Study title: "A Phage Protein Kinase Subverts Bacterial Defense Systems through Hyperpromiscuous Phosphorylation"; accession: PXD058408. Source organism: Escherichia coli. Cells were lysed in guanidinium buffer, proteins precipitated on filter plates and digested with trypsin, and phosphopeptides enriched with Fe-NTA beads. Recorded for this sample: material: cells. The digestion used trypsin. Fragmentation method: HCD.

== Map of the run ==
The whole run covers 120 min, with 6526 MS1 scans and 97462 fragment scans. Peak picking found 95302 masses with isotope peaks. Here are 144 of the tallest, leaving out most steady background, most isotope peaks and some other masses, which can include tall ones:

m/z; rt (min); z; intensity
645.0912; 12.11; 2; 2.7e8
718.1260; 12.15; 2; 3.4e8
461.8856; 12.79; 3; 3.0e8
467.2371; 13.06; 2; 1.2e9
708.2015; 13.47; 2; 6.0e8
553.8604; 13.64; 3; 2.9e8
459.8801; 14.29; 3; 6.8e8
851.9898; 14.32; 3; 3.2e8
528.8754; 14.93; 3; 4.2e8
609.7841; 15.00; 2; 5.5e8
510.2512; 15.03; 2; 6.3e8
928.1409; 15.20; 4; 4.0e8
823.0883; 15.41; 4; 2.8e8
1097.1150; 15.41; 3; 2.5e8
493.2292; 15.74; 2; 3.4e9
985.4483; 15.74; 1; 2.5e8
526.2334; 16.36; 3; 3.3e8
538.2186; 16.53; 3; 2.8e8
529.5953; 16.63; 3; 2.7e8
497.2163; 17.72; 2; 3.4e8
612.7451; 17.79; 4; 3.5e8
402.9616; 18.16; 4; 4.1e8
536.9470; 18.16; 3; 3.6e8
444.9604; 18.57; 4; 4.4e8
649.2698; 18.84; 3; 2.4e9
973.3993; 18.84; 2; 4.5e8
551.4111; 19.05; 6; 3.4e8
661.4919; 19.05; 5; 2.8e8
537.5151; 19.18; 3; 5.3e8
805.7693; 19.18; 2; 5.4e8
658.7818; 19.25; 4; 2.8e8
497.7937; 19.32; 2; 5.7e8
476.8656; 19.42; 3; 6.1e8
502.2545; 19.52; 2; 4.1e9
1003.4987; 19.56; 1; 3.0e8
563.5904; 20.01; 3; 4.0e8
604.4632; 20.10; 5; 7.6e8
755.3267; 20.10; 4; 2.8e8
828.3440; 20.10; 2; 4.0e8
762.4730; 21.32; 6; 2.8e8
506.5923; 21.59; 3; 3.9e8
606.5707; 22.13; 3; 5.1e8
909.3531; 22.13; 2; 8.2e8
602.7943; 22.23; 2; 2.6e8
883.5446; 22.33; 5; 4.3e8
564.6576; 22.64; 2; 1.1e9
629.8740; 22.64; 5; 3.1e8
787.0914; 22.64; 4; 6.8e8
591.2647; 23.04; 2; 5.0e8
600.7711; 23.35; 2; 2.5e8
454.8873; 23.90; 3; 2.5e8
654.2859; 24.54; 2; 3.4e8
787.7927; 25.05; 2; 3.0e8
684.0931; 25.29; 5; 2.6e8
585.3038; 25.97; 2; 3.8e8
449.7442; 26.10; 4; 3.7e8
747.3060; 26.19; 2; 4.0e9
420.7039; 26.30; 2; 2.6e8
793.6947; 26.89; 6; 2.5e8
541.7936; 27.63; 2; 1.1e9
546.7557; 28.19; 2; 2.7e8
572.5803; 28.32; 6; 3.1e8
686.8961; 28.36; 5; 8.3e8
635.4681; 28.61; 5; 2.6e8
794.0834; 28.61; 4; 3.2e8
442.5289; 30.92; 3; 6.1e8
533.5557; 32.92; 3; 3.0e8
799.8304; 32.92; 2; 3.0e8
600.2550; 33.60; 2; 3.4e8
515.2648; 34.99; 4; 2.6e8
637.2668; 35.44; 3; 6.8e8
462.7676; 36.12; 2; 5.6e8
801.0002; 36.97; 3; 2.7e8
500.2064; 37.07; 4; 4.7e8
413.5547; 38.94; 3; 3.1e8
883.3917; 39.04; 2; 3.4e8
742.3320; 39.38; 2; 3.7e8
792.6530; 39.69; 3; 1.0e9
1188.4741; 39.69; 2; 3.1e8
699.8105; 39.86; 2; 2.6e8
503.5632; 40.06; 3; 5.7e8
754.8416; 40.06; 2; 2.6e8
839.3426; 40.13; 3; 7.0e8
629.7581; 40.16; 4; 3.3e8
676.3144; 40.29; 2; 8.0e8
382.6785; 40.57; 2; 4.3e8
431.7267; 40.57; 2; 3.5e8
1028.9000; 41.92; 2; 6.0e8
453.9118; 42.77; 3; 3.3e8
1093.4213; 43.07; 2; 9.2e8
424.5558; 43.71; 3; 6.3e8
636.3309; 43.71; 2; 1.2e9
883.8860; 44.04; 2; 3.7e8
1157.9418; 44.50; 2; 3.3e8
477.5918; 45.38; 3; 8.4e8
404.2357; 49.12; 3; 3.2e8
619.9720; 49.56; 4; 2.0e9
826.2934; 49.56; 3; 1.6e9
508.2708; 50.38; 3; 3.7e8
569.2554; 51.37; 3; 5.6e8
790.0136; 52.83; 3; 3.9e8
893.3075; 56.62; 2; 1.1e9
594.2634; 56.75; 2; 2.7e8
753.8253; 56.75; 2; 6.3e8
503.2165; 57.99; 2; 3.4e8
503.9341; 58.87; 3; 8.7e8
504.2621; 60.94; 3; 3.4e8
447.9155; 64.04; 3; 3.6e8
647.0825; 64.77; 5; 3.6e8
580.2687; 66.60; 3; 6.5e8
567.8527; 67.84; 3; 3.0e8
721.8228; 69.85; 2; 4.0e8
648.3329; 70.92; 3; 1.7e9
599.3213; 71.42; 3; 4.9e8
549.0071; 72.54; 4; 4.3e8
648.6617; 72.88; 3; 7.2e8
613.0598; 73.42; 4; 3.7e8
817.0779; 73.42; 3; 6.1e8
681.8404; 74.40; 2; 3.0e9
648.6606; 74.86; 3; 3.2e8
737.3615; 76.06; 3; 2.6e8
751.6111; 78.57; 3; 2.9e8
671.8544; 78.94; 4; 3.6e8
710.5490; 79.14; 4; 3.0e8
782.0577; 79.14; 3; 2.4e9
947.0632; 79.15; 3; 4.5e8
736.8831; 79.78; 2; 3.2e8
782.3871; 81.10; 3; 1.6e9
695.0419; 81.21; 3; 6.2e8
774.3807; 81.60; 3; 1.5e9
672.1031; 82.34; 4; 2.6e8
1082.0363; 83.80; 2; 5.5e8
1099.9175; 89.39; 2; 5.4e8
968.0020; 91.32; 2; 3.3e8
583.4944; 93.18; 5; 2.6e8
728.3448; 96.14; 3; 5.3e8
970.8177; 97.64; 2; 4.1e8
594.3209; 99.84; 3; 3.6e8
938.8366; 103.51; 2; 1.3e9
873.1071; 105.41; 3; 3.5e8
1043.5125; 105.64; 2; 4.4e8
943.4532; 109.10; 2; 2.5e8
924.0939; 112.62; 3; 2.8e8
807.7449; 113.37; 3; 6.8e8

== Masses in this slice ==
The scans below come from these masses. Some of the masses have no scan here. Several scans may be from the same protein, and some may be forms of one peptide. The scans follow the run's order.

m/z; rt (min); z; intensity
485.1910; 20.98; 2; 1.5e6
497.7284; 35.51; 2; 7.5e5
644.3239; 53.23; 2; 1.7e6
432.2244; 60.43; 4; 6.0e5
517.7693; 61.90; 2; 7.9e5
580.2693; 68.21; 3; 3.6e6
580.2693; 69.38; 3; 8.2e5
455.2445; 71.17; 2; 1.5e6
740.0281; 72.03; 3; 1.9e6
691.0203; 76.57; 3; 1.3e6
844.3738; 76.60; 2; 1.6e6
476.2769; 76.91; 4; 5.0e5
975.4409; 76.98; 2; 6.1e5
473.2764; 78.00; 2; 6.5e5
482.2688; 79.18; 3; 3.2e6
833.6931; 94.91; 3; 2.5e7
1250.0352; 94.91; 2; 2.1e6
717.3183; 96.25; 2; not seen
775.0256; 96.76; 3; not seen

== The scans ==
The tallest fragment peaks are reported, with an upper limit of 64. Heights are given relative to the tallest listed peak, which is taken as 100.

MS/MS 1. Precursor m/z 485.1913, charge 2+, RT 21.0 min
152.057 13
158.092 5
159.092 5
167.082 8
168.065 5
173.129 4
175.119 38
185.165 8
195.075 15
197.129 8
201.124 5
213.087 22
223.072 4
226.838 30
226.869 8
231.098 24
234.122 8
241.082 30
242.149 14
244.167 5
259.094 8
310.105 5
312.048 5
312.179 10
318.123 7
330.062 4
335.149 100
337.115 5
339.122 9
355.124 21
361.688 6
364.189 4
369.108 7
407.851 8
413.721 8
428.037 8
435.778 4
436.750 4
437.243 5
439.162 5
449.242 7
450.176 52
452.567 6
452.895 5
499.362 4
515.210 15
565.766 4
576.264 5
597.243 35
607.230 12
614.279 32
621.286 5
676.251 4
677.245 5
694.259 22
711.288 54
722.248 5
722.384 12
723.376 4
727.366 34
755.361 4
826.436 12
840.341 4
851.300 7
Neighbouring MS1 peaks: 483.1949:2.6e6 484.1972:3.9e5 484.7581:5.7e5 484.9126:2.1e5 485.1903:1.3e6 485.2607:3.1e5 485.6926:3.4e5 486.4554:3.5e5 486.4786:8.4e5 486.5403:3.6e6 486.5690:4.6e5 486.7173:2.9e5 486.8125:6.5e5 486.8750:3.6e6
Ranking:
1. EENFDC(+57.02)R (prob. 0.99)
Protein: ATP-dependent RNA helicase SrmB (srmB, P21507)
What each peak is:
152.057 13 ?
158.092 5 y1-NH3
159.092 5 ?
167.082 8 ?
168.065 5 ?
173.129 4 ?
175.119 38 y1
185.165 8 ?
195.075 15 ?
197.129 8 ?
201.124 5 ?
213.087 22 ?
223.072 4 ?
226.838 30 ?
226.869 8 ?
231.098 24 a2
234.122 8 ?
241.082 30 b2-H2O
242.149 14 ?
244.167 5 ?
259.094 8 b2
310.105 5 ?
312.048 5 ?
312.179 10 ?
318.123 7 y2-NH3
330.062 4 ?
335.149 100 y2
337.115 5 ?
339.122 9 ?
355.124 21 b3-H2O
361.688 6 ?
364.189 4 ?
369.108 7 ?
407.851 8 ?
413.721 8 ?
428.037 8 ?
435.778 4 ?
436.750 4 ?
437.243 5 ?
439.162 5 ?
449.242 7 ?
450.176 52 y3
452.567 6 ?
452.895 5 ?
499.362 4 ?
515.210 15 ?
565.766 4 ?
576.264 5 ?
597.243 35 y4
607.230 12 ?
614.279 32 ?
621.286 5 ?
676.251 4 ?
677.245 5 ?
694.259 22 y5-NH3
711.288 54 y5
722.248 5 ?
722.384 12 ?
723.376 4 ?
727.366 34 ?
755.361 4 ?
826.436 12 ?
840.341 4 ?
851.300 7 ?

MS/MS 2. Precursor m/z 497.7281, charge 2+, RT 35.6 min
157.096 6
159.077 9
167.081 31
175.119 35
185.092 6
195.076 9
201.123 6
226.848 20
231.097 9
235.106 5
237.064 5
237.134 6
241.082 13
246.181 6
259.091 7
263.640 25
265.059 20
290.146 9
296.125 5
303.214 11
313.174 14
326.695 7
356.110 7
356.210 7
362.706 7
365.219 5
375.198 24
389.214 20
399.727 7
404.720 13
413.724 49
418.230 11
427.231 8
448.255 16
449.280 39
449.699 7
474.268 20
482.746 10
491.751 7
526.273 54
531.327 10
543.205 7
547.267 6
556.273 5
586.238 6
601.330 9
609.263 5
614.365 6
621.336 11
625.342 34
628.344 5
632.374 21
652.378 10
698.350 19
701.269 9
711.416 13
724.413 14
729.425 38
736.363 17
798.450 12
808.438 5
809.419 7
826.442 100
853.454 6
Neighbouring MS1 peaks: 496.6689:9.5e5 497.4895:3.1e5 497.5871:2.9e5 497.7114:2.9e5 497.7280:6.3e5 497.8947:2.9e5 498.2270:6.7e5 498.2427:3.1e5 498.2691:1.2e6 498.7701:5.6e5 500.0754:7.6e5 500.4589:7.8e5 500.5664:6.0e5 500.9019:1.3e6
Ranking:
1. EEDFVAER (prob. 0.99)
Protein: Glutamate--cysteine ligase (gshA, Q8X900)
What each peak is:
157.096 6 ?
159.077 9 ?
167.081 31 ?
175.119 35 y1
185.092 6 ?
195.076 9 ?
201.123 6 ?
226.848 20 ?
231.097 9 a2
235.106 5 ?
237.064 5 ?
237.134 6 ?
241.082 13 b2-H2O
246.181 6 ?
259.091 7 b2
263.640 25 ?
265.059 20 ?
290.146 9 ?
296.125 5 ?
303.214 11 ?
313.174 14 ?
326.695 7 ?
356.110 7 b3-H2O
356.210 7 ?
362.706 7 ?
365.219 5 ?
375.198 24 y3
389.214 20 ?
399.727 7 ?
404.720 13 ?
413.724 49 ?
418.230 11 ?
427.231 8 ?
448.255 16 ?
449.280 39 ?
449.699 7 ?
474.268 20 y4
482.746 10 ?
491.751 7 ?
526.273 54 ?
531.327 10 ?
543.205 7 ?
547.267 6 ?
556.273 5 ?
586.238 6 ?
601.330 9 ?
609.263 5 ?
614.365 6 ?
621.336 11 y5
625.342 34 ?
628.344 5 ?
632.374 21 ?
652.378 10 ?
698.350 19 ?
701.269 9 ?
711.416 13 ?
724.413 14 ?
729.425 38 ?
736.363 17 y6
798.450 12 ?
808.438 5 ?
809.419 7 ?
826.442 100 ?
853.454 6 ?

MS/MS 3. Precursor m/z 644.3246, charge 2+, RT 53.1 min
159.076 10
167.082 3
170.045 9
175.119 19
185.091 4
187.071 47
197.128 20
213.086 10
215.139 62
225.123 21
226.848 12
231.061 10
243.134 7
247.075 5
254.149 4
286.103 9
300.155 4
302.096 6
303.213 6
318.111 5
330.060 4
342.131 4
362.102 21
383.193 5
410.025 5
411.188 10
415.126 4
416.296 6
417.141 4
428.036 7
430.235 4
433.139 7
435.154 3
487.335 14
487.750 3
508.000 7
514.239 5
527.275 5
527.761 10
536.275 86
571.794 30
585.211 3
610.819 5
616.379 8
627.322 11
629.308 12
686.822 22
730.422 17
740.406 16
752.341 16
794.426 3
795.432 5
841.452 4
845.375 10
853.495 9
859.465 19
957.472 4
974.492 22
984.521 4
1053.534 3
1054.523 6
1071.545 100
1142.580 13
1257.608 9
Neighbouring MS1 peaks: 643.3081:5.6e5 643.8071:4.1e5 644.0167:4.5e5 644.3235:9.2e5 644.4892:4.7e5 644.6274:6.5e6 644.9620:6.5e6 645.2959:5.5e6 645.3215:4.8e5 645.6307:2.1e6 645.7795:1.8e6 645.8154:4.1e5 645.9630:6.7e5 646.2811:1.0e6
Ranking:
1. DSTMIIISHDR (prob. 0.90)
Protein: Probable ATP-binding protein YbiT (ybiT, P0A9U5)
What each peak is:
159.076 10 ?
167.082 3 ?
170.045 9 ?
175.119 19 y1
185.091 4 ?
187.071 47 ?
197.128 20 ?
213.086 10 ?
215.139 62 ?
225.123 21 ?
226.848 12 ?
231.061 10 ?
243.134 7 ?
247.075 5 ?
254.149 4 ?
286.103 9 b3-H2O
300.155 4 ?
302.096 6 ?
303.213 6 ?
318.111 5 ?
330.060 4 ?
342.131 4 ?
362.102 21 ?
383.193 5 ?
410.025 5 ?
411.188 10 ?
415.126 4 ?
416.296 6 ?
417.141 4 b4-H2O
428.036 7 ?
430.235 4 ?
433.139 7 ?
435.154 3 b4
487.335 14 ?
487.750 3 ?
508.000 7 ?
514.239 5 y4
527.275 5 ?
527.761 10 ?
536.275 86 ?
571.794 30 ?
585.211 3 ?
610.819 5 ?
616.379 8 ?
627.322 11 y5
629.308 12 ?
686.822 22 ?
730.422 17 ?
740.406 16 y6
752.341 16 ?
794.426 3 ?
795.432 5 ?
841.452 4 ?
845.375 10 ?
853.495 9 y7
859.465 19 ?
957.472 4 ?
974.492 22 ?
984.521 4 y8
1053.534 3 ?
1054.523 6 ?
1071.545 100 ?
1142.580 13 ?
1257.608 9 ?
Probably mixed in: ELGEMDDAPDENEALKR/3 at m/z 644.62, with 243.134 b2, 300.155 b3, 303.213 y2, 416.296 y3, 487.335 y4, 616.379 y5, 730.422 y6, 859.465 y7, 974.492 y8, 1071.545 y9, 1142.580 y10, 1257.608 y11

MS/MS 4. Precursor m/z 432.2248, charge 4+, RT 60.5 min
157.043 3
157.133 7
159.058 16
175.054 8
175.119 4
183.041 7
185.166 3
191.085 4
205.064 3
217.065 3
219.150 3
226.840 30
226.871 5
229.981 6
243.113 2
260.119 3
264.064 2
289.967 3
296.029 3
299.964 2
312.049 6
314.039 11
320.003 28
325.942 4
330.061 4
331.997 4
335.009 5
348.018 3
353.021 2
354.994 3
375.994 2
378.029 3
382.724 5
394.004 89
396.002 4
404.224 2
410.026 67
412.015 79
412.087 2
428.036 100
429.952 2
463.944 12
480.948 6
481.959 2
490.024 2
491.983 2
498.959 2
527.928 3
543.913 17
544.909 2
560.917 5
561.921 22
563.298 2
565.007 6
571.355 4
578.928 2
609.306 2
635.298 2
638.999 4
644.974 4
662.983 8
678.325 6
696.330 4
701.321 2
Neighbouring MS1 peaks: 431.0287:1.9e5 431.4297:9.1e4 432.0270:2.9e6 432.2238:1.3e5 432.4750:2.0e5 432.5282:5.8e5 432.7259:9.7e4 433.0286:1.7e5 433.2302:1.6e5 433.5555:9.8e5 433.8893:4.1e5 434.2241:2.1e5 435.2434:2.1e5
Ranking:
1. IIVMHEGHLSGEFTR (prob. 0.90)
Protein: Ribose import ATP-binding protein RbsA 1 (rbsA1, Q8XAW7) (or a close relative)
What each peak is:
157.043 3 ?
157.133 7 ?
159.058 16 ?
175.054 8 ?
175.119 4 y1
183.041 7 ?
185.166 3 ?
191.085 4 ?
205.064 3 ?
217.065 3 ?
219.150 3 ?
226.840 30 ?
226.871 5 ?
229.981 6 ?
243.113 2 ?
260.119 3 ?
264.064 2 ?
289.967 3 ?
296.029 3 ?
299.964 2 ?
312.049 6 ?
314.039 11 ?
320.003 28 ?
325.942 4 ?
330.061 4 ?
331.997 4 ?
335.009 5 ?
348.018 3 ?
353.021 2 ?
354.994 3 ?
375.994 2 ?
378.029 3 ?
382.724 5 ?
394.004 89 ?
396.002 4 ?
404.224 2 ?
410.026 67 ?
412.015 79 ?
412.087 2 ?
428.036 100 ?
429.952 2 ?
463.944 12 ?
480.948 6 ?
481.959 2 ?
490.024 2 ?
491.983 2 ?
498.959 2 ?
527.928 3 ?
543.913 17 ?
544.909 2 ?
560.917 5 ?
561.921 22 ?
563.298 2 ?
565.007 6 ?
571.355 4 ?
578.928 2 ?
609.306 2 y5
635.298 2 y11(2+)
638.999 4 ?
644.974 4 ?
662.983 8 ?
678.325 6 y6-H2O
696.330 4 y6
701.321 2 ?

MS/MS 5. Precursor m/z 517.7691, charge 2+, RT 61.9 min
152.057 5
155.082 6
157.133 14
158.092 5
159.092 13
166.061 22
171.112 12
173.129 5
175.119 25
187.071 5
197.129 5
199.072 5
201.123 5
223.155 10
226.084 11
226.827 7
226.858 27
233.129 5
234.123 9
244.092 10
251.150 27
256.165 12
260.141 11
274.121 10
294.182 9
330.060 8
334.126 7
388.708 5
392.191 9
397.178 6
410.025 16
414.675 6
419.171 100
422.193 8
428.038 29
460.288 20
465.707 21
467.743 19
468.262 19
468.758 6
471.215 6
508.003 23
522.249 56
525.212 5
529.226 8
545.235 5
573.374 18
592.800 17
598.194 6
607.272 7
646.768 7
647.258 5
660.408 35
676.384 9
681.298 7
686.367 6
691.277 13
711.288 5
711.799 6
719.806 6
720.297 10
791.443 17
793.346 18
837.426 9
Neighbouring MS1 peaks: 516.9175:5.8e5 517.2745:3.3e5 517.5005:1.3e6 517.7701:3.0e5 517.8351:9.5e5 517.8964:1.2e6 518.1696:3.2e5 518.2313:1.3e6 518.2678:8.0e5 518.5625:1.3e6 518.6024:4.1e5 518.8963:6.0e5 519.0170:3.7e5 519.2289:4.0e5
Ranking:
1. ENMSLTALR (prob. 0.99)
Protein: Ribose import ATP-binding protein RbsA 1 (rbsA1, Q8XAW7) (or a close relative)
What each peak is:
152.057 5 ?
155.082 6 ?
157.133 14 ?
158.092 5 y1-NH3
159.092 13 ?
166.061 22 ?
171.112 12 ?
173.129 5 ?
175.119 25 y1
187.071 5 ?
197.129 5 ?
199.072 5 ?
201.123 5 ?
223.155 10 ?
226.084 11 b2-H2O
226.827 7 ?
226.858 27 ?
233.129 5 ?
234.123 9 ?
244.092 10 b2
251.150 27 ?
256.165 12 ?
260.141 11 ?
274.121 10 ?
294.182 9 ?
330.060 8 ?
334.126 7 ?
388.708 5 ?
392.191 9 ?
397.178 6 ?
410.025 16 ?
414.675 6 ?
419.171 100 ?
422.193 8 ?
428.038 29 ?
460.288 20 y4
465.707 21 ?
467.743 19 ?
468.262 19 ?
468.758 6 ?
471.215 6 ?
508.003 23 ?
522.249 56 ?
525.212 5 ?
529.226 8 ?
545.235 5 ?
573.374 18 y5
592.800 17 ?
598.194 6 ?
607.272 7 ?
646.768 7 ?
647.258 5 ?
660.408 35 y6
676.384 9 ?
681.298 7 ?
686.367 6 ?
691.277 13 ?
711.288 5 ?
711.799 6 ?
719.806 6 ?
720.297 10 ?
791.443 17 y7
793.346 18 ?
837.426 9 ?

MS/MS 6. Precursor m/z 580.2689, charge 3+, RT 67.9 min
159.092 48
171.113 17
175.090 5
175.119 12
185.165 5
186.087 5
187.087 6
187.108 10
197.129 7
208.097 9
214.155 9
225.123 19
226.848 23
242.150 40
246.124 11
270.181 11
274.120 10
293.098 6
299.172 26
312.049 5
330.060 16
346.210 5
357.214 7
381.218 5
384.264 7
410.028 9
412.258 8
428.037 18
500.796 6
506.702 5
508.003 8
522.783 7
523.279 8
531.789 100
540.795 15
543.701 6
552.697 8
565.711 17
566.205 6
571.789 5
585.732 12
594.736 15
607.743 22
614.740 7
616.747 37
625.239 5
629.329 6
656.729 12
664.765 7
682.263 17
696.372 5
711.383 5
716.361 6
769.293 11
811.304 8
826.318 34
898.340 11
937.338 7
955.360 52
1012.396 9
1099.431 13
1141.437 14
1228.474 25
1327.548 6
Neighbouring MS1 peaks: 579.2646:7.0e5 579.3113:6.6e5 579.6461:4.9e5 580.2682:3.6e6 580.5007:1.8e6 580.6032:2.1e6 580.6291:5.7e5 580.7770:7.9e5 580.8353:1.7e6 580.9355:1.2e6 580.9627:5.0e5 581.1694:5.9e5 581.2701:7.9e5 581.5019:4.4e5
Ranking:
1. LQGIVSWGSGC(+305.07)AQK (prob. 0.85)
2. another sequence or form (prob. 0.15)
Protein: Serine protease 1 (PRSS1, P00760, Bos taurus), a common contaminant
What each peak is:
159.092 48 imm W
171.113 17 ?
175.090 5 ?
175.119 12 ?
185.165 5 ?
186.087 5 ?
187.087 6 ?
187.108 10 ?
197.129 7 ?
208.097 9 ?
214.155 9 a2
225.123 19 b2-NH3
226.848 23 ?
242.150 40 b2
246.124 11 ?
270.181 11 internal GIV
274.120 10 ?
293.098 6 ?
299.172 26 b3
312.049 5 ?
330.060 16 ?
346.210 5 y3
357.214 7 internal GIVS
381.218 5 ?
384.264 7 a4
410.028 9 ?
412.258 8 b4
428.037 18 ?
500.796 6 ?
506.702 5 ?
508.003 8 ?
522.783 7 ?
523.279 8 ?
531.789 100 ?
540.795 15 ?
543.701 6 ?
552.697 8 ?
565.711 17 ?
566.205 6 ?
571.789 5 ?
585.732 12 ?
594.736 15 ?
607.743 22 ?
614.740 7 y9(2+)
616.747 37 ?
625.239 5 ?
629.329 6 ?
656.729 12 ?
664.765 7 ?
682.263 17 ?
696.372 5 ?
711.383 5 ?
716.361 6 ?
769.293 11 ?
811.304 8 y5
826.318 34 ?
898.340 11 y6
937.338 7 ?
955.360 52 y7
1012.396 9 ?
1099.431 13 ?
1141.437 14 y8
1228.474 25 y9
1327.548 6 y10

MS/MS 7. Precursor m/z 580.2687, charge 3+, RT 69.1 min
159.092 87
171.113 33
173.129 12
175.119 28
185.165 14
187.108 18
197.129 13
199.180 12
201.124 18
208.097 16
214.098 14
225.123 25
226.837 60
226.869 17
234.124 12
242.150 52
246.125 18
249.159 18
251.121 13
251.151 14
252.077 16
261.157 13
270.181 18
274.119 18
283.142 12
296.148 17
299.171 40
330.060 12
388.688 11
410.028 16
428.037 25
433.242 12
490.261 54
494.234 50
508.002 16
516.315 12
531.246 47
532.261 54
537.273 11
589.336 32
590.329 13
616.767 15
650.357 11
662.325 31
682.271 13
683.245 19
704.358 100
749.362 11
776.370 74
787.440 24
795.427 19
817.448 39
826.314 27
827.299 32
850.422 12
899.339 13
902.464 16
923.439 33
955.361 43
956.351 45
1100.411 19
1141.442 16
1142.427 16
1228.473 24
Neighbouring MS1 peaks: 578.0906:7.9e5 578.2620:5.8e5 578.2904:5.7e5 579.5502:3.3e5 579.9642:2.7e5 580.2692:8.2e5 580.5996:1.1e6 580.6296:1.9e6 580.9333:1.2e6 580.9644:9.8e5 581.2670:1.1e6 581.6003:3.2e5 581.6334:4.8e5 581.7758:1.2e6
Ranking:
1. LQGIVSWGSGC(+305.07)AQK (prob. 0.35)
2. another sequence or form (prob. 0.65)
Protein: Serine protease 1 (PRSS1, P00760, Bos taurus), a common contaminant, if the peptide is right
What each peak is:
159.092 87 imm W
171.113 33 ?
173.129 12 ?
175.119 28 ?
185.165 14 ?
187.108 18 ?
197.129 13 ?
199.180 12 ?
201.124 18 ?
208.097 16 ?
214.098 14 ?
225.123 25 b2-NH3
226.837 60 ?
226.869 17 ?
234.124 12 ?
242.150 52 b2
246.125 18 ?
249.159 18 ?
251.121 13 ?
251.151 14 ?
252.077 16 ?
261.157 13 ?
270.181 18 ?
274.119 18 ?
283.142 12 ?
296.148 17 ?
299.171 40 b3
330.060 12 ?
388.688 11 ?
410.028 16 ?
428.037 25 ?
433.242 12 ?
490.261 54 ?
494.234 50 ?
508.002 16 ?
516.315 12 ?
531.246 47 ?
532.261 54 ?
537.273 11 ?
589.336 32 ?
590.329 13 ?
616.767 15 ?
650.357 11 ?
662.325 31 ?
682.271 13 ?
683.245 19 ?
704.358 100 ?
749.362 11 ?
776.370 74 ?
787.440 24 ?
795.427 19 ?
817.448 39 ?
826.314 27 ?
827.299 32 ?
850.422 12 ?
899.339 13 ?
902.464 16 ?
923.439 33 ?
955.361 43 y7
956.351 45 ?
1100.411 19 ?
1141.442 16 y8
1142.427 16 ?
1228.473 24 y9

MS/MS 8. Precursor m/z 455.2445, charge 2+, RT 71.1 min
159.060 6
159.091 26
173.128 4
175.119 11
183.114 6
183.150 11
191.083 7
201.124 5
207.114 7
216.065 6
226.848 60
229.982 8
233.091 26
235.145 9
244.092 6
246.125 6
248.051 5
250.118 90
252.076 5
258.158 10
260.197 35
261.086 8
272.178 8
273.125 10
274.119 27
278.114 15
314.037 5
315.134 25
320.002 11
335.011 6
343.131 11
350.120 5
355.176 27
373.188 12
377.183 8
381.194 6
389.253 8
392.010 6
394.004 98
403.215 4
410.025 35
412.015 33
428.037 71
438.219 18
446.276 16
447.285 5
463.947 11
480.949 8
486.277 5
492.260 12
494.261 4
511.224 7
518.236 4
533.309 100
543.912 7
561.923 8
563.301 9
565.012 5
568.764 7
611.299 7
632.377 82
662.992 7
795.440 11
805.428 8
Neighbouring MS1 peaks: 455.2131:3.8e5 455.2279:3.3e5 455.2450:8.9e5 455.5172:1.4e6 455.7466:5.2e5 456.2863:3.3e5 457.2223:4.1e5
Ranking:
1. NYVSWIK (prob. 0.98)
Protein: Serine protease 1 (PRSS1, P00760, Bos taurus), a common contaminant
What each peak is:
159.060 6 ?
159.091 26 imm W
173.128 4 ?
175.119 11 ?
183.114 6 ?
183.150 11 ?
191.083 7 ?
201.124 5 ?
207.114 7 ?
216.065 6 ?
226.848 60 ?
229.982 8 ?
233.091 26 ?
235.145 9 ?
244.092 6 ?
246.125 6 ?
248.051 5 ?
250.118 90 a2
252.076 5 ?
258.158 10 ?
260.197 35 y2
261.086 8 b2-NH3
272.178 8 ?
273.125 10 ?
274.119 27 ?
278.114 15 b2
314.037 5 ?
315.134 25 ?
320.002 11 ?
335.011 6 ?
343.131 11 ?
350.120 5 ?
355.176 27 internal VSW-H2O
373.188 12 internal VSW
377.183 8 b3
381.194 6 ?
389.253 8 ?
392.010 6 ?
394.004 98 ?
403.215 4 ?
410.025 35 ?
412.015 33 ?
428.037 71 ?
438.219 18 ?
446.276 16 y3
447.285 5 ?
463.947 11 ?
480.949 8 ?
486.277 5 ?
492.260 12 ?
494.261 4 ?
511.224 7 ?
518.236 4 ?
533.309 100 y4
543.912 7 ?
561.923 8 ?
563.301 9 ?
565.012 5 ?
568.764 7 ?
611.299 7 ?
632.377 82 y5
662.992 7 ?
795.440 11 y6
805.428 8 ?

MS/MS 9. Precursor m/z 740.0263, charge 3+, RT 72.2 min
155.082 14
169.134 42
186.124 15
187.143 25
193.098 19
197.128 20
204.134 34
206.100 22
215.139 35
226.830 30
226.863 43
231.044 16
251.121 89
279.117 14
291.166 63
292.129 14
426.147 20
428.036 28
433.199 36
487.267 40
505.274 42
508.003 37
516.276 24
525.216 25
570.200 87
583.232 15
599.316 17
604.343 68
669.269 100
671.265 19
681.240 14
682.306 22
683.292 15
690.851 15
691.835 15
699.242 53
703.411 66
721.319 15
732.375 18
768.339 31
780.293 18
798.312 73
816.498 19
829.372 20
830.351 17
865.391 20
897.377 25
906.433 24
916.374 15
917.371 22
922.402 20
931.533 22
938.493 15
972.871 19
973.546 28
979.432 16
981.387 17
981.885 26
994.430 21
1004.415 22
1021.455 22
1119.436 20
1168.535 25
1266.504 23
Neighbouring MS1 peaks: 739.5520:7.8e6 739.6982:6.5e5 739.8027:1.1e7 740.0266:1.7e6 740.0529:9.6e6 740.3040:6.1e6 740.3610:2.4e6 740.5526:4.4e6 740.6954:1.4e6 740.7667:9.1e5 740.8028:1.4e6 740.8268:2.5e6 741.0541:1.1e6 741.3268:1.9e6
Ranking:
1. MNHAEVFSENQDIVVATTGR (prob. 0.90)
Protein: ATP-dependent RNA helicase SrmB (srmB, P21507)
What each peak is:
155.082 14 ?
169.134 42 ?
186.124 15 ?
187.143 25 ?
193.098 19 ?
197.128 20 ?
204.134 34 ?
206.100 22 ?
215.139 35 ?
226.830 30 ?
226.863 43 ?
231.044 16 ?
251.121 89 ?
279.117 14 ?
291.166 63 ?
292.129 14 ?
426.147 20 ?
428.036 28 ?
433.199 36 ?
487.267 40 y5-H2O
505.274 42 y5
508.003 37 ?
516.276 24 ?
525.216 25 ?
570.200 87 ?
583.232 15 b5
599.316 17 ?
604.343 68 y6
669.269 100 ?
671.265 19 ?
681.240 14 ?
682.306 22 b6
683.292 15 ?
690.851 15 ?
691.835 15 ?
699.242 53 ?
703.411 66 y7
721.319 15 ?
732.375 18 ?
768.339 31 ?
780.293 18 ?
798.312 73 ?
816.498 19 y8
829.372 20 b7
830.351 17 ?
865.391 20 ?
897.377 25 ?
906.433 24 ?
916.374 15 ?
917.371 22 ?
922.402 20 ?
931.533 22 y9
938.493 15 ?
972.871 19 ?
973.546 28 ?
979.432 16 ?
981.387 17 ?
981.885 26 ?
994.430 21 ?
1004.415 22 ?
1021.455 22 ?
1119.436 20 ?
1168.535 25 ?
1266.504 23 ?

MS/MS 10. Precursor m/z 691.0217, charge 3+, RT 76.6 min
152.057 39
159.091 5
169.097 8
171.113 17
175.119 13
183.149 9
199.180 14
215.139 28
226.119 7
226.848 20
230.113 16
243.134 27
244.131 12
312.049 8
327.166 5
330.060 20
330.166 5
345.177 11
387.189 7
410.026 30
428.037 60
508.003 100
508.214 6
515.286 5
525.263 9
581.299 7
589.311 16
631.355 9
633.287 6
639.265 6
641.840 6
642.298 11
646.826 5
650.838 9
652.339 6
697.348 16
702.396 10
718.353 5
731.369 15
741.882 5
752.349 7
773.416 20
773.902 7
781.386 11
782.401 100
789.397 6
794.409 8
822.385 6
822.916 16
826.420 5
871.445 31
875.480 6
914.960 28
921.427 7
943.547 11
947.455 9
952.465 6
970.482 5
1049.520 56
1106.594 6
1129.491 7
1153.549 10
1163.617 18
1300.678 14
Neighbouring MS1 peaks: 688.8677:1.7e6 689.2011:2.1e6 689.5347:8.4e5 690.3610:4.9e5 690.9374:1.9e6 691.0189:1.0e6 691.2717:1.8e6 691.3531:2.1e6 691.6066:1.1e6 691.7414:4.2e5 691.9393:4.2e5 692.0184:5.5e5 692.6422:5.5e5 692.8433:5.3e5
Ranking:
1. LESPGGMVHGYGLAASQLQR (prob. 0.99)
Protein: Probable protease SohB (sohB, P0AG14)
What each peak is:
152.057 39 ?
159.091 5 ?
169.097 8 ?
171.113 17 ?
175.119 13 y1
183.149 9 ?
199.180 14 ?
215.139 28 a2
226.119 7 ?
226.848 20 ?
230.113 16 internal AAS
243.134 27 b2
244.131 12 ?
312.049 8 ?
327.166 5 ?
330.060 20 ?
330.166 5 b3
345.177 11 ?
387.189 7 ?
410.026 30 ?
428.037 60 ?
508.003 100 ?
508.214 6 ?
515.286 5 ?
525.263 9 ?
581.299 7 y17(3+)
589.311 16 ?
631.355 9 y5
633.287 6 ?
639.265 6 ?
641.840 6 y12-H2O(2+)
642.298 11 ?
646.826 5 ?
650.838 9 y12(2+)
652.339 6 ?
697.348 16 ?
702.396 10 y6
718.353 5 ?
731.369 15 ?
741.882 5 ?
752.349 7 ?
773.416 20 ?
773.902 7 ?
781.386 11 ?
782.401 100 ?
789.397 6 ?
794.409 8 y15(2+)
822.385 6 ?
822.916 16 y16(2+)
826.420 5 ?
871.445 31 y17(2+)
875.480 6 ?
914.960 28 y18(2+)
921.427 7 ?
943.547 11 ?
947.455 9 ?
952.465 6 ?
970.482 5 y19-H2O(2+)
1049.520 56 ?
1106.594 6 y10
1129.491 7 ?
1153.549 10 ?
1163.617 18 y11
1300.678 14 y12

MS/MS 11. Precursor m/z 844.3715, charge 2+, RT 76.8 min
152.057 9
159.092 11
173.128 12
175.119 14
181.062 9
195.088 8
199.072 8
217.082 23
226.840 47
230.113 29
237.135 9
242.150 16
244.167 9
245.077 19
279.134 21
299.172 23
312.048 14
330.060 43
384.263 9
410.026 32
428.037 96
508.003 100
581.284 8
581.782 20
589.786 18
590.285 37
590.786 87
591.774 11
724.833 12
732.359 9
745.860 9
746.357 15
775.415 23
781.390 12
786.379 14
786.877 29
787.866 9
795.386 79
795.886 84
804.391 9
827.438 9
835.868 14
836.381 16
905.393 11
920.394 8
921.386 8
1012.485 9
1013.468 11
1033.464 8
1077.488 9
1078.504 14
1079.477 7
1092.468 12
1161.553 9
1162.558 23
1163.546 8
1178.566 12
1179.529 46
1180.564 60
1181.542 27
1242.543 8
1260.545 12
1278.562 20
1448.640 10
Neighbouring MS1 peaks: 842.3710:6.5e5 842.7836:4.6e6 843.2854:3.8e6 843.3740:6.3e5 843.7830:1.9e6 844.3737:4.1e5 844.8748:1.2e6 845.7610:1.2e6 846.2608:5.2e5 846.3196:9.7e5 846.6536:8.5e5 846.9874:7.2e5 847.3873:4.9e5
Ranking:
1. PGNYDEYMTAATQAR (prob. 0.40)
2. another sequence or form (prob. 0.60)
Protein: Probable ATP-binding protein YbiT (ybiT, P0A9U5), if the peptide is right
What each peak is:
152.057 9 ?
159.092 11 ?
173.128 12 ?
175.119 14 y1
181.062 9 ?
195.088 8 ?
199.072 8 ?
217.082 23 ?
226.840 47 ?
230.113 29 ?
237.135 9 ?
242.150 16 ?
244.167 9 ?
245.077 19 ?
279.134 21 ?
299.172 23 ?
312.048 14 ?
330.060 43 ?
384.263 9 ?
410.026 32 ?
428.037 96 ?
508.003 100 ?
581.284 8 ?
581.782 20 ?
589.786 18 ?
590.285 37 ?
590.786 87 ?
591.774 11 ?
724.833 12 ?
732.359 9 ?
745.860 9 ?
746.357 15 ?
775.415 23 ?
781.390 12 ?
786.379 14 ?
786.877 29 ?
787.866 9 ?
795.386 79 ?
795.886 84 ?
804.391 9 ?
827.438 9 ?
835.868 14 prec-NH3(2+)
836.381 16 ?
905.393 11 ?
920.394 8 ?
921.386 8 ?
1012.485 9 y9
1013.468 11 ?
1033.464 8 ?
1077.488 9 ?
1078.504 14 ?
1079.477 7 ?
1092.468 12 ?
1161.553 9 ?
1162.558 23 ?
1163.546 8 ?
1178.566 12 ?
1179.529 46 ?
1180.564 60 ?
1181.542 27 ?
1242.543 8 ?
1260.545 12 ?
1278.562 20 ?
1448.640 10 ?

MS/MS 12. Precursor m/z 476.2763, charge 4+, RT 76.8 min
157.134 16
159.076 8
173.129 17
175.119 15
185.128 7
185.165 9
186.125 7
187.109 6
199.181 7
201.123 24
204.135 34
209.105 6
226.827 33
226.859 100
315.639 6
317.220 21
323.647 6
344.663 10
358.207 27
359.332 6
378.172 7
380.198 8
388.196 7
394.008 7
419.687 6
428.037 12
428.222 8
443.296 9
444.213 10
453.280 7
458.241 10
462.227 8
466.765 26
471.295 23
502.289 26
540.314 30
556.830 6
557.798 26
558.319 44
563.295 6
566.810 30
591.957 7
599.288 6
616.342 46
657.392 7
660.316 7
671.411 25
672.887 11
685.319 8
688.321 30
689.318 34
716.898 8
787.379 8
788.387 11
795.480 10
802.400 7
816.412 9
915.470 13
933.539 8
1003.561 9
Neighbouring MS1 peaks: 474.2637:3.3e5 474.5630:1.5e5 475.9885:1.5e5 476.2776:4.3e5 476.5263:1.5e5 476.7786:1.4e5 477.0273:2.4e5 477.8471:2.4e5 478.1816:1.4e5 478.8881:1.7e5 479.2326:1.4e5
Ranking:
1. KGTAISLVEAHDHLLLGK (prob. 0.99)
Protein: ATP-dependent RNA helicase SrmB (srmB, P21507)
What each peak is:
157.134 16 internal AI-CO
159.076 8 internal GT
173.129 17 internal IS-CO
175.119 15 ?
185.128 7 internal AI
185.165 9 ?
186.125 7 b2
187.109 6 y2-NH3
199.181 7 ?
201.123 24 internal IS
204.135 34 y2
209.105 6 internal AH
226.827 33 ?
226.859 100 ?
315.639 6 ?
317.220 21 y3
323.647 6 ?
344.663 10 ?
358.207 27 b4
359.332 6 ?
378.172 7 ?
380.198 8 ?
388.196 7 ?
394.008 7 ?
419.687 6 ?
428.037 12 ?
428.222 8 ?
443.296 9 a5
444.213 10 ?
453.280 7 b5-H2O
458.241 10 ?
462.227 8 ?
466.765 26 y8(2+)
471.295 23 b5
502.289 26 y9(2+)
540.314 30 b6-H2O
556.830 6 ?
557.798 26 y10-H2O(2+)
558.319 44 b6
563.295 6 ?
566.810 30 y10(2+)
591.957 7 ?
599.288 6 ?
616.342 46 y11(2+)
657.392 7 ?
660.316 7 ?
671.411 25 b7
672.887 11 y12(2+)
685.319 8 ?
688.321 30 ?
689.318 34 ?
716.898 8 ?
787.379 8 ?
788.387 11 ?
795.480 10 y7
802.400 7 ?
816.412 9 ?
915.470 13 ?
933.539 8 ?
1003.561 9 y9

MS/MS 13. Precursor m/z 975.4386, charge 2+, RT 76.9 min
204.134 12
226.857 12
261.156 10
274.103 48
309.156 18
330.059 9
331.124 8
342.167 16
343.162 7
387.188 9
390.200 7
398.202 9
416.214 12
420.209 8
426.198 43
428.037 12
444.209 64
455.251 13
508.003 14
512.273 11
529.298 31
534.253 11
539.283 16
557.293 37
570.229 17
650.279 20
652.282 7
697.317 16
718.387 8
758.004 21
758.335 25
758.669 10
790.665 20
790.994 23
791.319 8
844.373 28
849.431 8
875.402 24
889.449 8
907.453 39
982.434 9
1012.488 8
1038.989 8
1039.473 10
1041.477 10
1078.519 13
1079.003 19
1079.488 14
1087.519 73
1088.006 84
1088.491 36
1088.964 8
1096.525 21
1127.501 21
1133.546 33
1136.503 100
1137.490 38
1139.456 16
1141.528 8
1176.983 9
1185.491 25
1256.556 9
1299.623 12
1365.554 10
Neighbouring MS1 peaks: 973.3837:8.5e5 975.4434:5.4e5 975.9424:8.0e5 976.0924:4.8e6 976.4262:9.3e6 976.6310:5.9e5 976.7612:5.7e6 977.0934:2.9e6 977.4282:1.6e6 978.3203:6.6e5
Ranking:
1. VYPGNYDEYMTAATQAR (prob. 0.90)
Protein: Probable ATP-binding protein YbiT (ybiT, P0A9U5)
What each peak is:
204.134 12 ?
226.857 12 ?
261.156 10 ?
274.103 48 ?
309.156 18 ?
330.059 9 ?
331.124 8 ?
342.167 16 ?
343.162 7 ?
387.188 9 ?
390.200 7 ?
398.202 9 ?
416.214 12 y8-H2O(2+)
420.209 8 ?
426.198 43 ?
428.037 12 ?
444.209 64 ?
455.251 13 ?
508.003 14 ?
512.273 11 ?
529.298 31 ?
534.253 11 ?
539.283 16 ?
557.293 37 ?
570.229 17 ?
650.279 20 ?
652.282 7 ?
697.317 16 ?
718.387 8 y7
758.004 21 ?
758.335 25 y13-H2O(2+)
758.669 10 ?
790.665 20 ?
790.994 23 ?
791.319 8 ?
844.373 28 y15(2+)
849.431 8 y8
875.402 24 ?
889.449 8 ?
907.453 39 ?
982.434 9 ?
1012.488 8 y9
1038.989 8 ?
1039.473 10 ?
1041.477 10 ?
1078.519 13 ?
1079.003 19 ?
1079.488 14 ?
1087.519 73 ?
1088.006 84 ?
1088.491 36 ?
1088.964 8 ?
1096.525 21 ?
1127.501 21 ?
1133.546 33 ?
1136.503 100 ?
1137.490 38 ?
1139.456 16 ?
1141.528 8 y10
1176.983 9 ?
1185.491 25 ?
1256.556 9 y11
1299.623 12 ?
1365.554 10 ?

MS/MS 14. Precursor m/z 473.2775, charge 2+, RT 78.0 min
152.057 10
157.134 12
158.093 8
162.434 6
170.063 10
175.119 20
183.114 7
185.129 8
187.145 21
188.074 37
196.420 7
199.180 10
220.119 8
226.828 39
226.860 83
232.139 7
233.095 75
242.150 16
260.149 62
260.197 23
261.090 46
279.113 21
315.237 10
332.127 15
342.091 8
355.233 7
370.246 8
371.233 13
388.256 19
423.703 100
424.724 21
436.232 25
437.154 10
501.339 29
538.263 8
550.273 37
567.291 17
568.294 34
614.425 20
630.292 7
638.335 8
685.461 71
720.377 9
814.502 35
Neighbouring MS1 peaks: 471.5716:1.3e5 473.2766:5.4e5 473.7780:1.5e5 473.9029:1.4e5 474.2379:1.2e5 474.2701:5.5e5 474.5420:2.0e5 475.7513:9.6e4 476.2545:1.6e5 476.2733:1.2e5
Ranking:
1. MEALLQLK (prob. 0.99)
Protein: Ribose import ATP-binding protein RbsA 1 (rbsA1, Q8XAW7) (or a close relative)
What each peak is:
152.057 10 ?
157.134 12 ?
158.093 8 ?
162.434 6 ?
170.063 10 ?
175.119 20 ?
183.114 7 ?
185.129 8 ?
187.145 21 ?
188.074 37 ?
196.420 7 ?
199.180 10 ?
220.119 8 ?
226.828 39 ?
226.860 83 ?
232.139 7 ?
233.095 75 a2
242.150 16 ?
260.149 62 ?
260.197 23 y2
261.090 46 b2
279.113 21 ?
315.237 10 ?
332.127 15 b3
342.091 8 ?
355.233 7 internal LLQ
370.246 8 y3-H2O
371.233 13 y3-NH3
388.256 19 y3
423.703 100 ?
424.724 21 ?
436.232 25 ?
437.154 10 ?
501.339 29 y4
538.263 8 ?
550.273 37 ?
567.291 17 ?
568.294 34 ?
614.425 20 y5
630.292 7 ?
638.335 8 ?
685.461 71 y6
720.377 9 ?
814.502 35 y7

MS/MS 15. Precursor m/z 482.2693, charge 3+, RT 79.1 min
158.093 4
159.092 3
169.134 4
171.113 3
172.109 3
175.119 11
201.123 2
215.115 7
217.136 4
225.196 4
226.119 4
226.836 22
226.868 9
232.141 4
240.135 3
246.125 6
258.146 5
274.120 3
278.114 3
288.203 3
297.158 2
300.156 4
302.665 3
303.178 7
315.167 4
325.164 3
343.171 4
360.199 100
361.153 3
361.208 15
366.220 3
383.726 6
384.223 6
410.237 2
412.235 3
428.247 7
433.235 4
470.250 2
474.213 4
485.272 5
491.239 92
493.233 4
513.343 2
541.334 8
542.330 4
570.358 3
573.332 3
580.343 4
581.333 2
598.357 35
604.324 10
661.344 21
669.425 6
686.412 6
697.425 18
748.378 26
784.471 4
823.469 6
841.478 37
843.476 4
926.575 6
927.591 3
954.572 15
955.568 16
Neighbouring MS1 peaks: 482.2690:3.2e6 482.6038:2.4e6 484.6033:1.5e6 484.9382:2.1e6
Ranking:
1. KGEILGVSGLMGAGR (prob. 0.99)
Protein: Ribose import ATP-binding protein RbsA 1 (rbsA1, Q8XAW7) (or a close relative)
What each peak is:
158.093 4 y1-NH3
159.092 3 ?
169.134 4 ?
171.113 3 internal LG
172.109 3 ?
175.119 11 y1
201.123 2 ?
215.115 7 y2-NH3
217.136 4 ?
225.196 4 ?
226.119 4 ?
226.836 22 ?
226.868 9 ?
232.141 4 y2
240.135 3 internal SGL-H2O
246.125 6 y5(2+)
258.146 5 internal SGL
274.120 3 ?
278.114 3 ?
288.203 3 ?
297.158 2 b3-H2O
300.156 4 internal GEI
302.665 3 y6(2+)
303.178 7 y3
315.167 4 b3
325.164 3 ?
343.171 4 y4-NH3
360.199 100 y4
361.153 3 ?
361.208 15 ?
366.220 3 ?
383.726 6 b8-H2O(2+)
384.223 6 b8-NH3(2+)
410.237 2 b4-H2O
412.235 3 b9-H2O(2+)
428.247 7 b4
433.235 4 ?
470.250 2 ?
474.213 4 y5-NH3
485.272 5 ?
491.239 92 y5
493.233 4 ?
513.343 2 a5
541.334 8 b5
542.330 4 ?
570.358 3 a6
573.332 3 ?
580.343 4 b6-H2O
581.333 2 b6-NH3
598.357 35 b6
604.324 10 y6
661.344 21 y7
669.425 6 ?
686.412 6 ?
697.425 18 b7
748.378 26 y8
784.471 4 ?
823.469 6 b9-H2O
841.478 37 b9
843.476 4 ?
926.575 6 ?
927.591 3 ?
954.572 15 ?
955.568 16 ?

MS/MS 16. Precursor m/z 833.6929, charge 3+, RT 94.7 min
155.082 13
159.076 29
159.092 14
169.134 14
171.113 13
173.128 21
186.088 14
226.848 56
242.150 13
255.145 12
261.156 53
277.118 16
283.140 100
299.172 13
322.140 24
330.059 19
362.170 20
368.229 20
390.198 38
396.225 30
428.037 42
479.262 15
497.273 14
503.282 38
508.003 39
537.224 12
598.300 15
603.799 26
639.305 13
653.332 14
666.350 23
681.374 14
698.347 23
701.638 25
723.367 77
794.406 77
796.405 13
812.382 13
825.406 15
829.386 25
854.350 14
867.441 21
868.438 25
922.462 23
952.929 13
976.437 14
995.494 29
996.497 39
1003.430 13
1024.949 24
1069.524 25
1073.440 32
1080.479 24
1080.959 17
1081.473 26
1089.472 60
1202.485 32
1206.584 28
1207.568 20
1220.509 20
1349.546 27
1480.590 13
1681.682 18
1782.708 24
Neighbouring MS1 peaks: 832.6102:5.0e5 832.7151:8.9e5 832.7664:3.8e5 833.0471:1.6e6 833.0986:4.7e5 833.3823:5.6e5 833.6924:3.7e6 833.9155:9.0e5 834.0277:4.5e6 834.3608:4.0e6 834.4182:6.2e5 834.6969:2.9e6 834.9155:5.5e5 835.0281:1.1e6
Ranking:
1. SAYPGQITSNMFC(+305.07)AGYLEGGK (prob. 0.90)
Protein: Serine protease 1 (PRSS1, P00760, Bos taurus), a common contaminant
What each peak is:
155.082 13 ?
159.076 29 b2
159.092 14 ?
169.134 14 ?
171.113 13 ?
173.128 21 ?
186.088 14 ?
226.848 56 ?
242.150 13 ?
255.145 12 ?
261.156 53 y3
277.118 16 ?
283.140 100 internal PGQ
299.172 13 internal GQI
322.140 24 b3
330.059 19 ?
362.170 20 ?
368.229 20 ?
390.198 38 y4
396.225 30 internal PGQI
428.037 42 ?
479.262 15 ?
497.273 14 internal PGQIT
503.282 38 y5
508.003 39 ?
537.224 12 ?
598.300 15 ?
603.799 26 ?
639.305 13 ?
653.332 14 ?
666.350 23 y6
681.374 14 ?
698.347 23 ?
701.638 25 ?
723.367 77 y7
794.406 77 y8
796.405 13 ?
812.382 13 ?
825.406 15 ?
829.386 25 ?
854.350 14 ?
867.441 21 ?
868.438 25 ?
922.462 23 ?
952.929 13 ?
976.437 14 ?
995.494 29 ?
996.497 39 ?
1003.430 13 y16-H2O(2+)
1024.949 24 ?
1069.524 25 ?
1073.440 32 ?
1080.479 24 ?
1080.959 17 y18-NH3(2+)
1081.473 26 ?
1089.472 60 y18(2+)
1202.485 32 y9
1206.584 28 ?
1207.568 20 ?
1220.509 20 ?
1349.546 27 y10
1480.590 13 y11
1681.682 18 ?
1782.708 24 y14

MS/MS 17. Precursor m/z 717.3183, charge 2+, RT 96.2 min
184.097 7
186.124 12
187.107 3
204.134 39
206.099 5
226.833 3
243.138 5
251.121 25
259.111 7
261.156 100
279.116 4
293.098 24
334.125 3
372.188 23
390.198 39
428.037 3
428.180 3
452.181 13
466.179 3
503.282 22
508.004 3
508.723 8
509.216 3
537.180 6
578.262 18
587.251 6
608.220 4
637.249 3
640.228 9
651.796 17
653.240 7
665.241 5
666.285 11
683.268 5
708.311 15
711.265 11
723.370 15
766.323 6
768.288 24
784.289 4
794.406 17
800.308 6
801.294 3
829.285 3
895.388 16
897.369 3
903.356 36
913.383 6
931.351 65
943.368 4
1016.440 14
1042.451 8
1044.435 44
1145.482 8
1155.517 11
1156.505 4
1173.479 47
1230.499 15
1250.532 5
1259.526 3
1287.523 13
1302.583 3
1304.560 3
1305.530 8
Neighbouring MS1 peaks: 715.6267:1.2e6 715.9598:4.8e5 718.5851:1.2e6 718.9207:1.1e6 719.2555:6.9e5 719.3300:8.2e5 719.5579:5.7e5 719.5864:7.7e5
Against scan 16, this peptide measures about 1065.43 Da lighter. Recurring here: that scan's y3, y4, y5, y7 and y8.
Ranking:
1. SNMFC(+57.02)AGYLEGGK (prob. 0.95)
Protein: Serine protease 1 (PRSS1, P00760, Bos taurus), a common contaminant
What each peak is:
184.097 7 ?
186.124 12 y2-H2O
187.107 3 y2-NH3
204.134 39 y2
206.099 5 ?
226.833 3 ?
243.138 5 internal LE
251.121 25 internal MF-CO
259.111 7 ?
261.156 100 y3
279.116 4 internal MF
293.098 24 ?
334.125 3 ?
372.188 23 y4-H2O
390.198 39 y4
428.037 3 ?
428.180 3 ?
452.181 13 ?
466.179 3 ?
503.282 22 y5
508.004 3 ?
508.723 8 ?
509.216 3 ?
537.180 6 ?
578.262 18 ?
587.251 6 ?
608.220 4 ?
637.249 3 ?
640.228 9 b5
651.796 17 ?
653.240 7 ?
665.241 5 ?
666.285 11 ?
683.268 5 a6
708.311 15 prec-H2O(2+)
711.265 11 b6
723.370 15 y7
766.323 6 ?
768.288 24 b7
784.289 4 ?
794.406 17 y8
800.308 6 ?
801.294 3 ?
829.285 3 ?
895.388 16 ?
897.369 3 ?
903.356 36 a8
913.383 6 ?
931.351 65 b8
943.368 4 ?
1016.440 14 a9
1042.451 8 ?
1044.435 44 b9
1145.482 8 a10
1155.517 11 ?
1156.505 4 ?
1173.479 47 b10
1230.499 15 b11
1250.532 5 ?
1259.526 3 a12
1287.523 13 b12
1302.583 3 ?
1304.560 3 ?
1305.530 8 ?

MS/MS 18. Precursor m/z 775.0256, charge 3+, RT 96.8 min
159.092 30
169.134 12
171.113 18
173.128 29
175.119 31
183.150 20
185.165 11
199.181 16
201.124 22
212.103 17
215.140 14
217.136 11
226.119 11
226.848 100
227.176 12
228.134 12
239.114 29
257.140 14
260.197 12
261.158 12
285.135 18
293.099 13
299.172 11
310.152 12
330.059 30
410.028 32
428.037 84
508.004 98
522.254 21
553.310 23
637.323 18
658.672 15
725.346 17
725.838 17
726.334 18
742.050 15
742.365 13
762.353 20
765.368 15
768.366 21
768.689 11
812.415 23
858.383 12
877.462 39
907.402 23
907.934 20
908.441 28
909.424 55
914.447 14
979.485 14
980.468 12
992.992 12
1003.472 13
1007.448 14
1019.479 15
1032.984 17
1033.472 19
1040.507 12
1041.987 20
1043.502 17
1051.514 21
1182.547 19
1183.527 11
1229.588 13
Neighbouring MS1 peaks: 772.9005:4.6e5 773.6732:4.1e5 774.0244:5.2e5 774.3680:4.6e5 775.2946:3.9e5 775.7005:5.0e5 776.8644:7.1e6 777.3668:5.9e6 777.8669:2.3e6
Ranking:
1. HFLNMVC(+57.02)THMADLDYGELR picked at isotope +1 (prob. 0.80)
2. another sequence or form (prob. 0.20)
Protein: Probable ATP-binding protein YbiT (ybiT, P0A9U5), if the peptide is right
What each peak is:
159.092 30 ?
169.134 12 ?
171.113 18 ?
173.128 29 ?
175.119 31 y1
183.150 20 ?
185.165 11 ?
199.181 16 ?
201.124 22 ?
212.103 17 ?
215.140 14 ?
217.136 11 ?
226.119 11 ?
226.848 100 ?
227.176 12 ?
228.134 12 ?
239.114 29 ?
257.140 14 a2
260.197 12 ?
261.158 12 ?
285.135 18 b2
293.099 13 ?
299.172 11 ?
310.152 12 ?
330.059 30 ?
410.028 32 ?
428.037 84 ?
508.004 98 ?
522.254 21 ?
553.310 23 ?
637.323 18 y5
658.672 15 ?
725.346 17 b6-NH3
725.838 17 ?
726.334 18 ?
742.050 15 ?
742.365 13 b6
762.353 20 ?
765.368 15 ?
768.366 21 ?
768.689 11 prec-H2O(3+)
812.415 23 ?
858.383 12 ?
877.462 39 ?
907.402 23 ?
907.934 20 ?
908.441 28 ?
909.424 55 ?
914.447 14 ?
979.485 14 ?
980.468 12 y8
992.992 12 ?
1003.472 13 ?
1007.448 14 ?
1019.479 15 y17(2+)
1032.984 17 ?
1033.472 19 ?
1040.507 12 ?
1041.987 20 ?
1043.502 17 ?
1051.514 21 y9
1182.547 19 y10
1183.527 11 ?
1229.588 13 ?

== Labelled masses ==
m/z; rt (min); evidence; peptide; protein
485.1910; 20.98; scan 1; EENFDC(+57.02)R; srmB
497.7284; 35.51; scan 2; EEDFVAER; gshA
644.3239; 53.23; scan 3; DSTMIIISHDR; ybiT
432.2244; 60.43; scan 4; IIVMHEGHLSGEFTR; rbsA1 (or a close relative)
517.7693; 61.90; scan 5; ENMSLTALR; rbsA1 (or a close relative)
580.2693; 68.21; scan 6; LQGIVSWGSGC(+305.07)AQK; PRSS1 of Bos taurus, a contaminant
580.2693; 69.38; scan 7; LQGIVSWGSGC(+305.07)AQK (only a guess); PRSS1 of Bos taurus, a contaminant, if the peptide is right
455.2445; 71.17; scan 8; NYVSWIK; PRSS1 of Bos taurus, a contaminant
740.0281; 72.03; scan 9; MNHAEVFSENQDIVVATTGR; srmB
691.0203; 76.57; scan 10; LESPGGMVHGYGLAASQLQR; sohB
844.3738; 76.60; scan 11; PGNYDEYMTAATQAR (only a guess); ybiT, if the peptide is right
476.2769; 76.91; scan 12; KGTAISLVEAHDHLLLGK; srmB
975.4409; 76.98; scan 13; VYPGNYDEYMTAATQAR; ybiT
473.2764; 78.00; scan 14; MEALLQLK; rbsA1 (or a close relative)
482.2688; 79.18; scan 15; KGEILGVSGLMGAGR; rbsA1 (or a close relative)
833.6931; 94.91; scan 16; SAYPGQITSNMFC(+305.07)AGYLEGGK; PRSS1 of Bos taurus, a contaminant
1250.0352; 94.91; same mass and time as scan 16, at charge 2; SAYPGQITSNMFC(+305.07)AGYLEGGK; PRSS1 of Bos taurus, a contaminant
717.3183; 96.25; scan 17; SNMFC(+57.02)AGYLEGGK; PRSS1 of Bos taurus, a contaminant
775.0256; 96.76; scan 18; HFLNMVC(+57.02)THMADLDYGELR picked at isotope +1 (uncertain); ybiT, if the peptide is right

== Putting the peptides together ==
- Scans 1, 9 and 12: 3 peptides of ATP-dependent RNA helicase SrmB (srmB, P21507). These scans cover residues 117-136, 143-149 and 345-362 of its 444 residues.
- Scans 3 and 13: 2 peptides of Probable ATP-binding protein YbiT (ybiT, P0A9U5). These scans cover residues 202-212 and 232-248 of its 530 residues. Scans 11 and 18 may belong here too.
- Scans 4, 5, 14 and 15: 4 peptides of Ribose import ATP-binding protein RbsA 1 (rbsA1, Q8XAW7). These scans cover residues 1-8, 277-291, 349-357 and 465-479 of its 501 residues. Each could also come from a close relative.
- Scans 6, 8, 16 and 17: 4 peptides of Serine protease 1 (PRSS1, P00760, Bos taurus), a common contaminant. These scans cover residues 173-193, 210-223 and 234-240 of its 246 residues. Scan 7 may belong here too.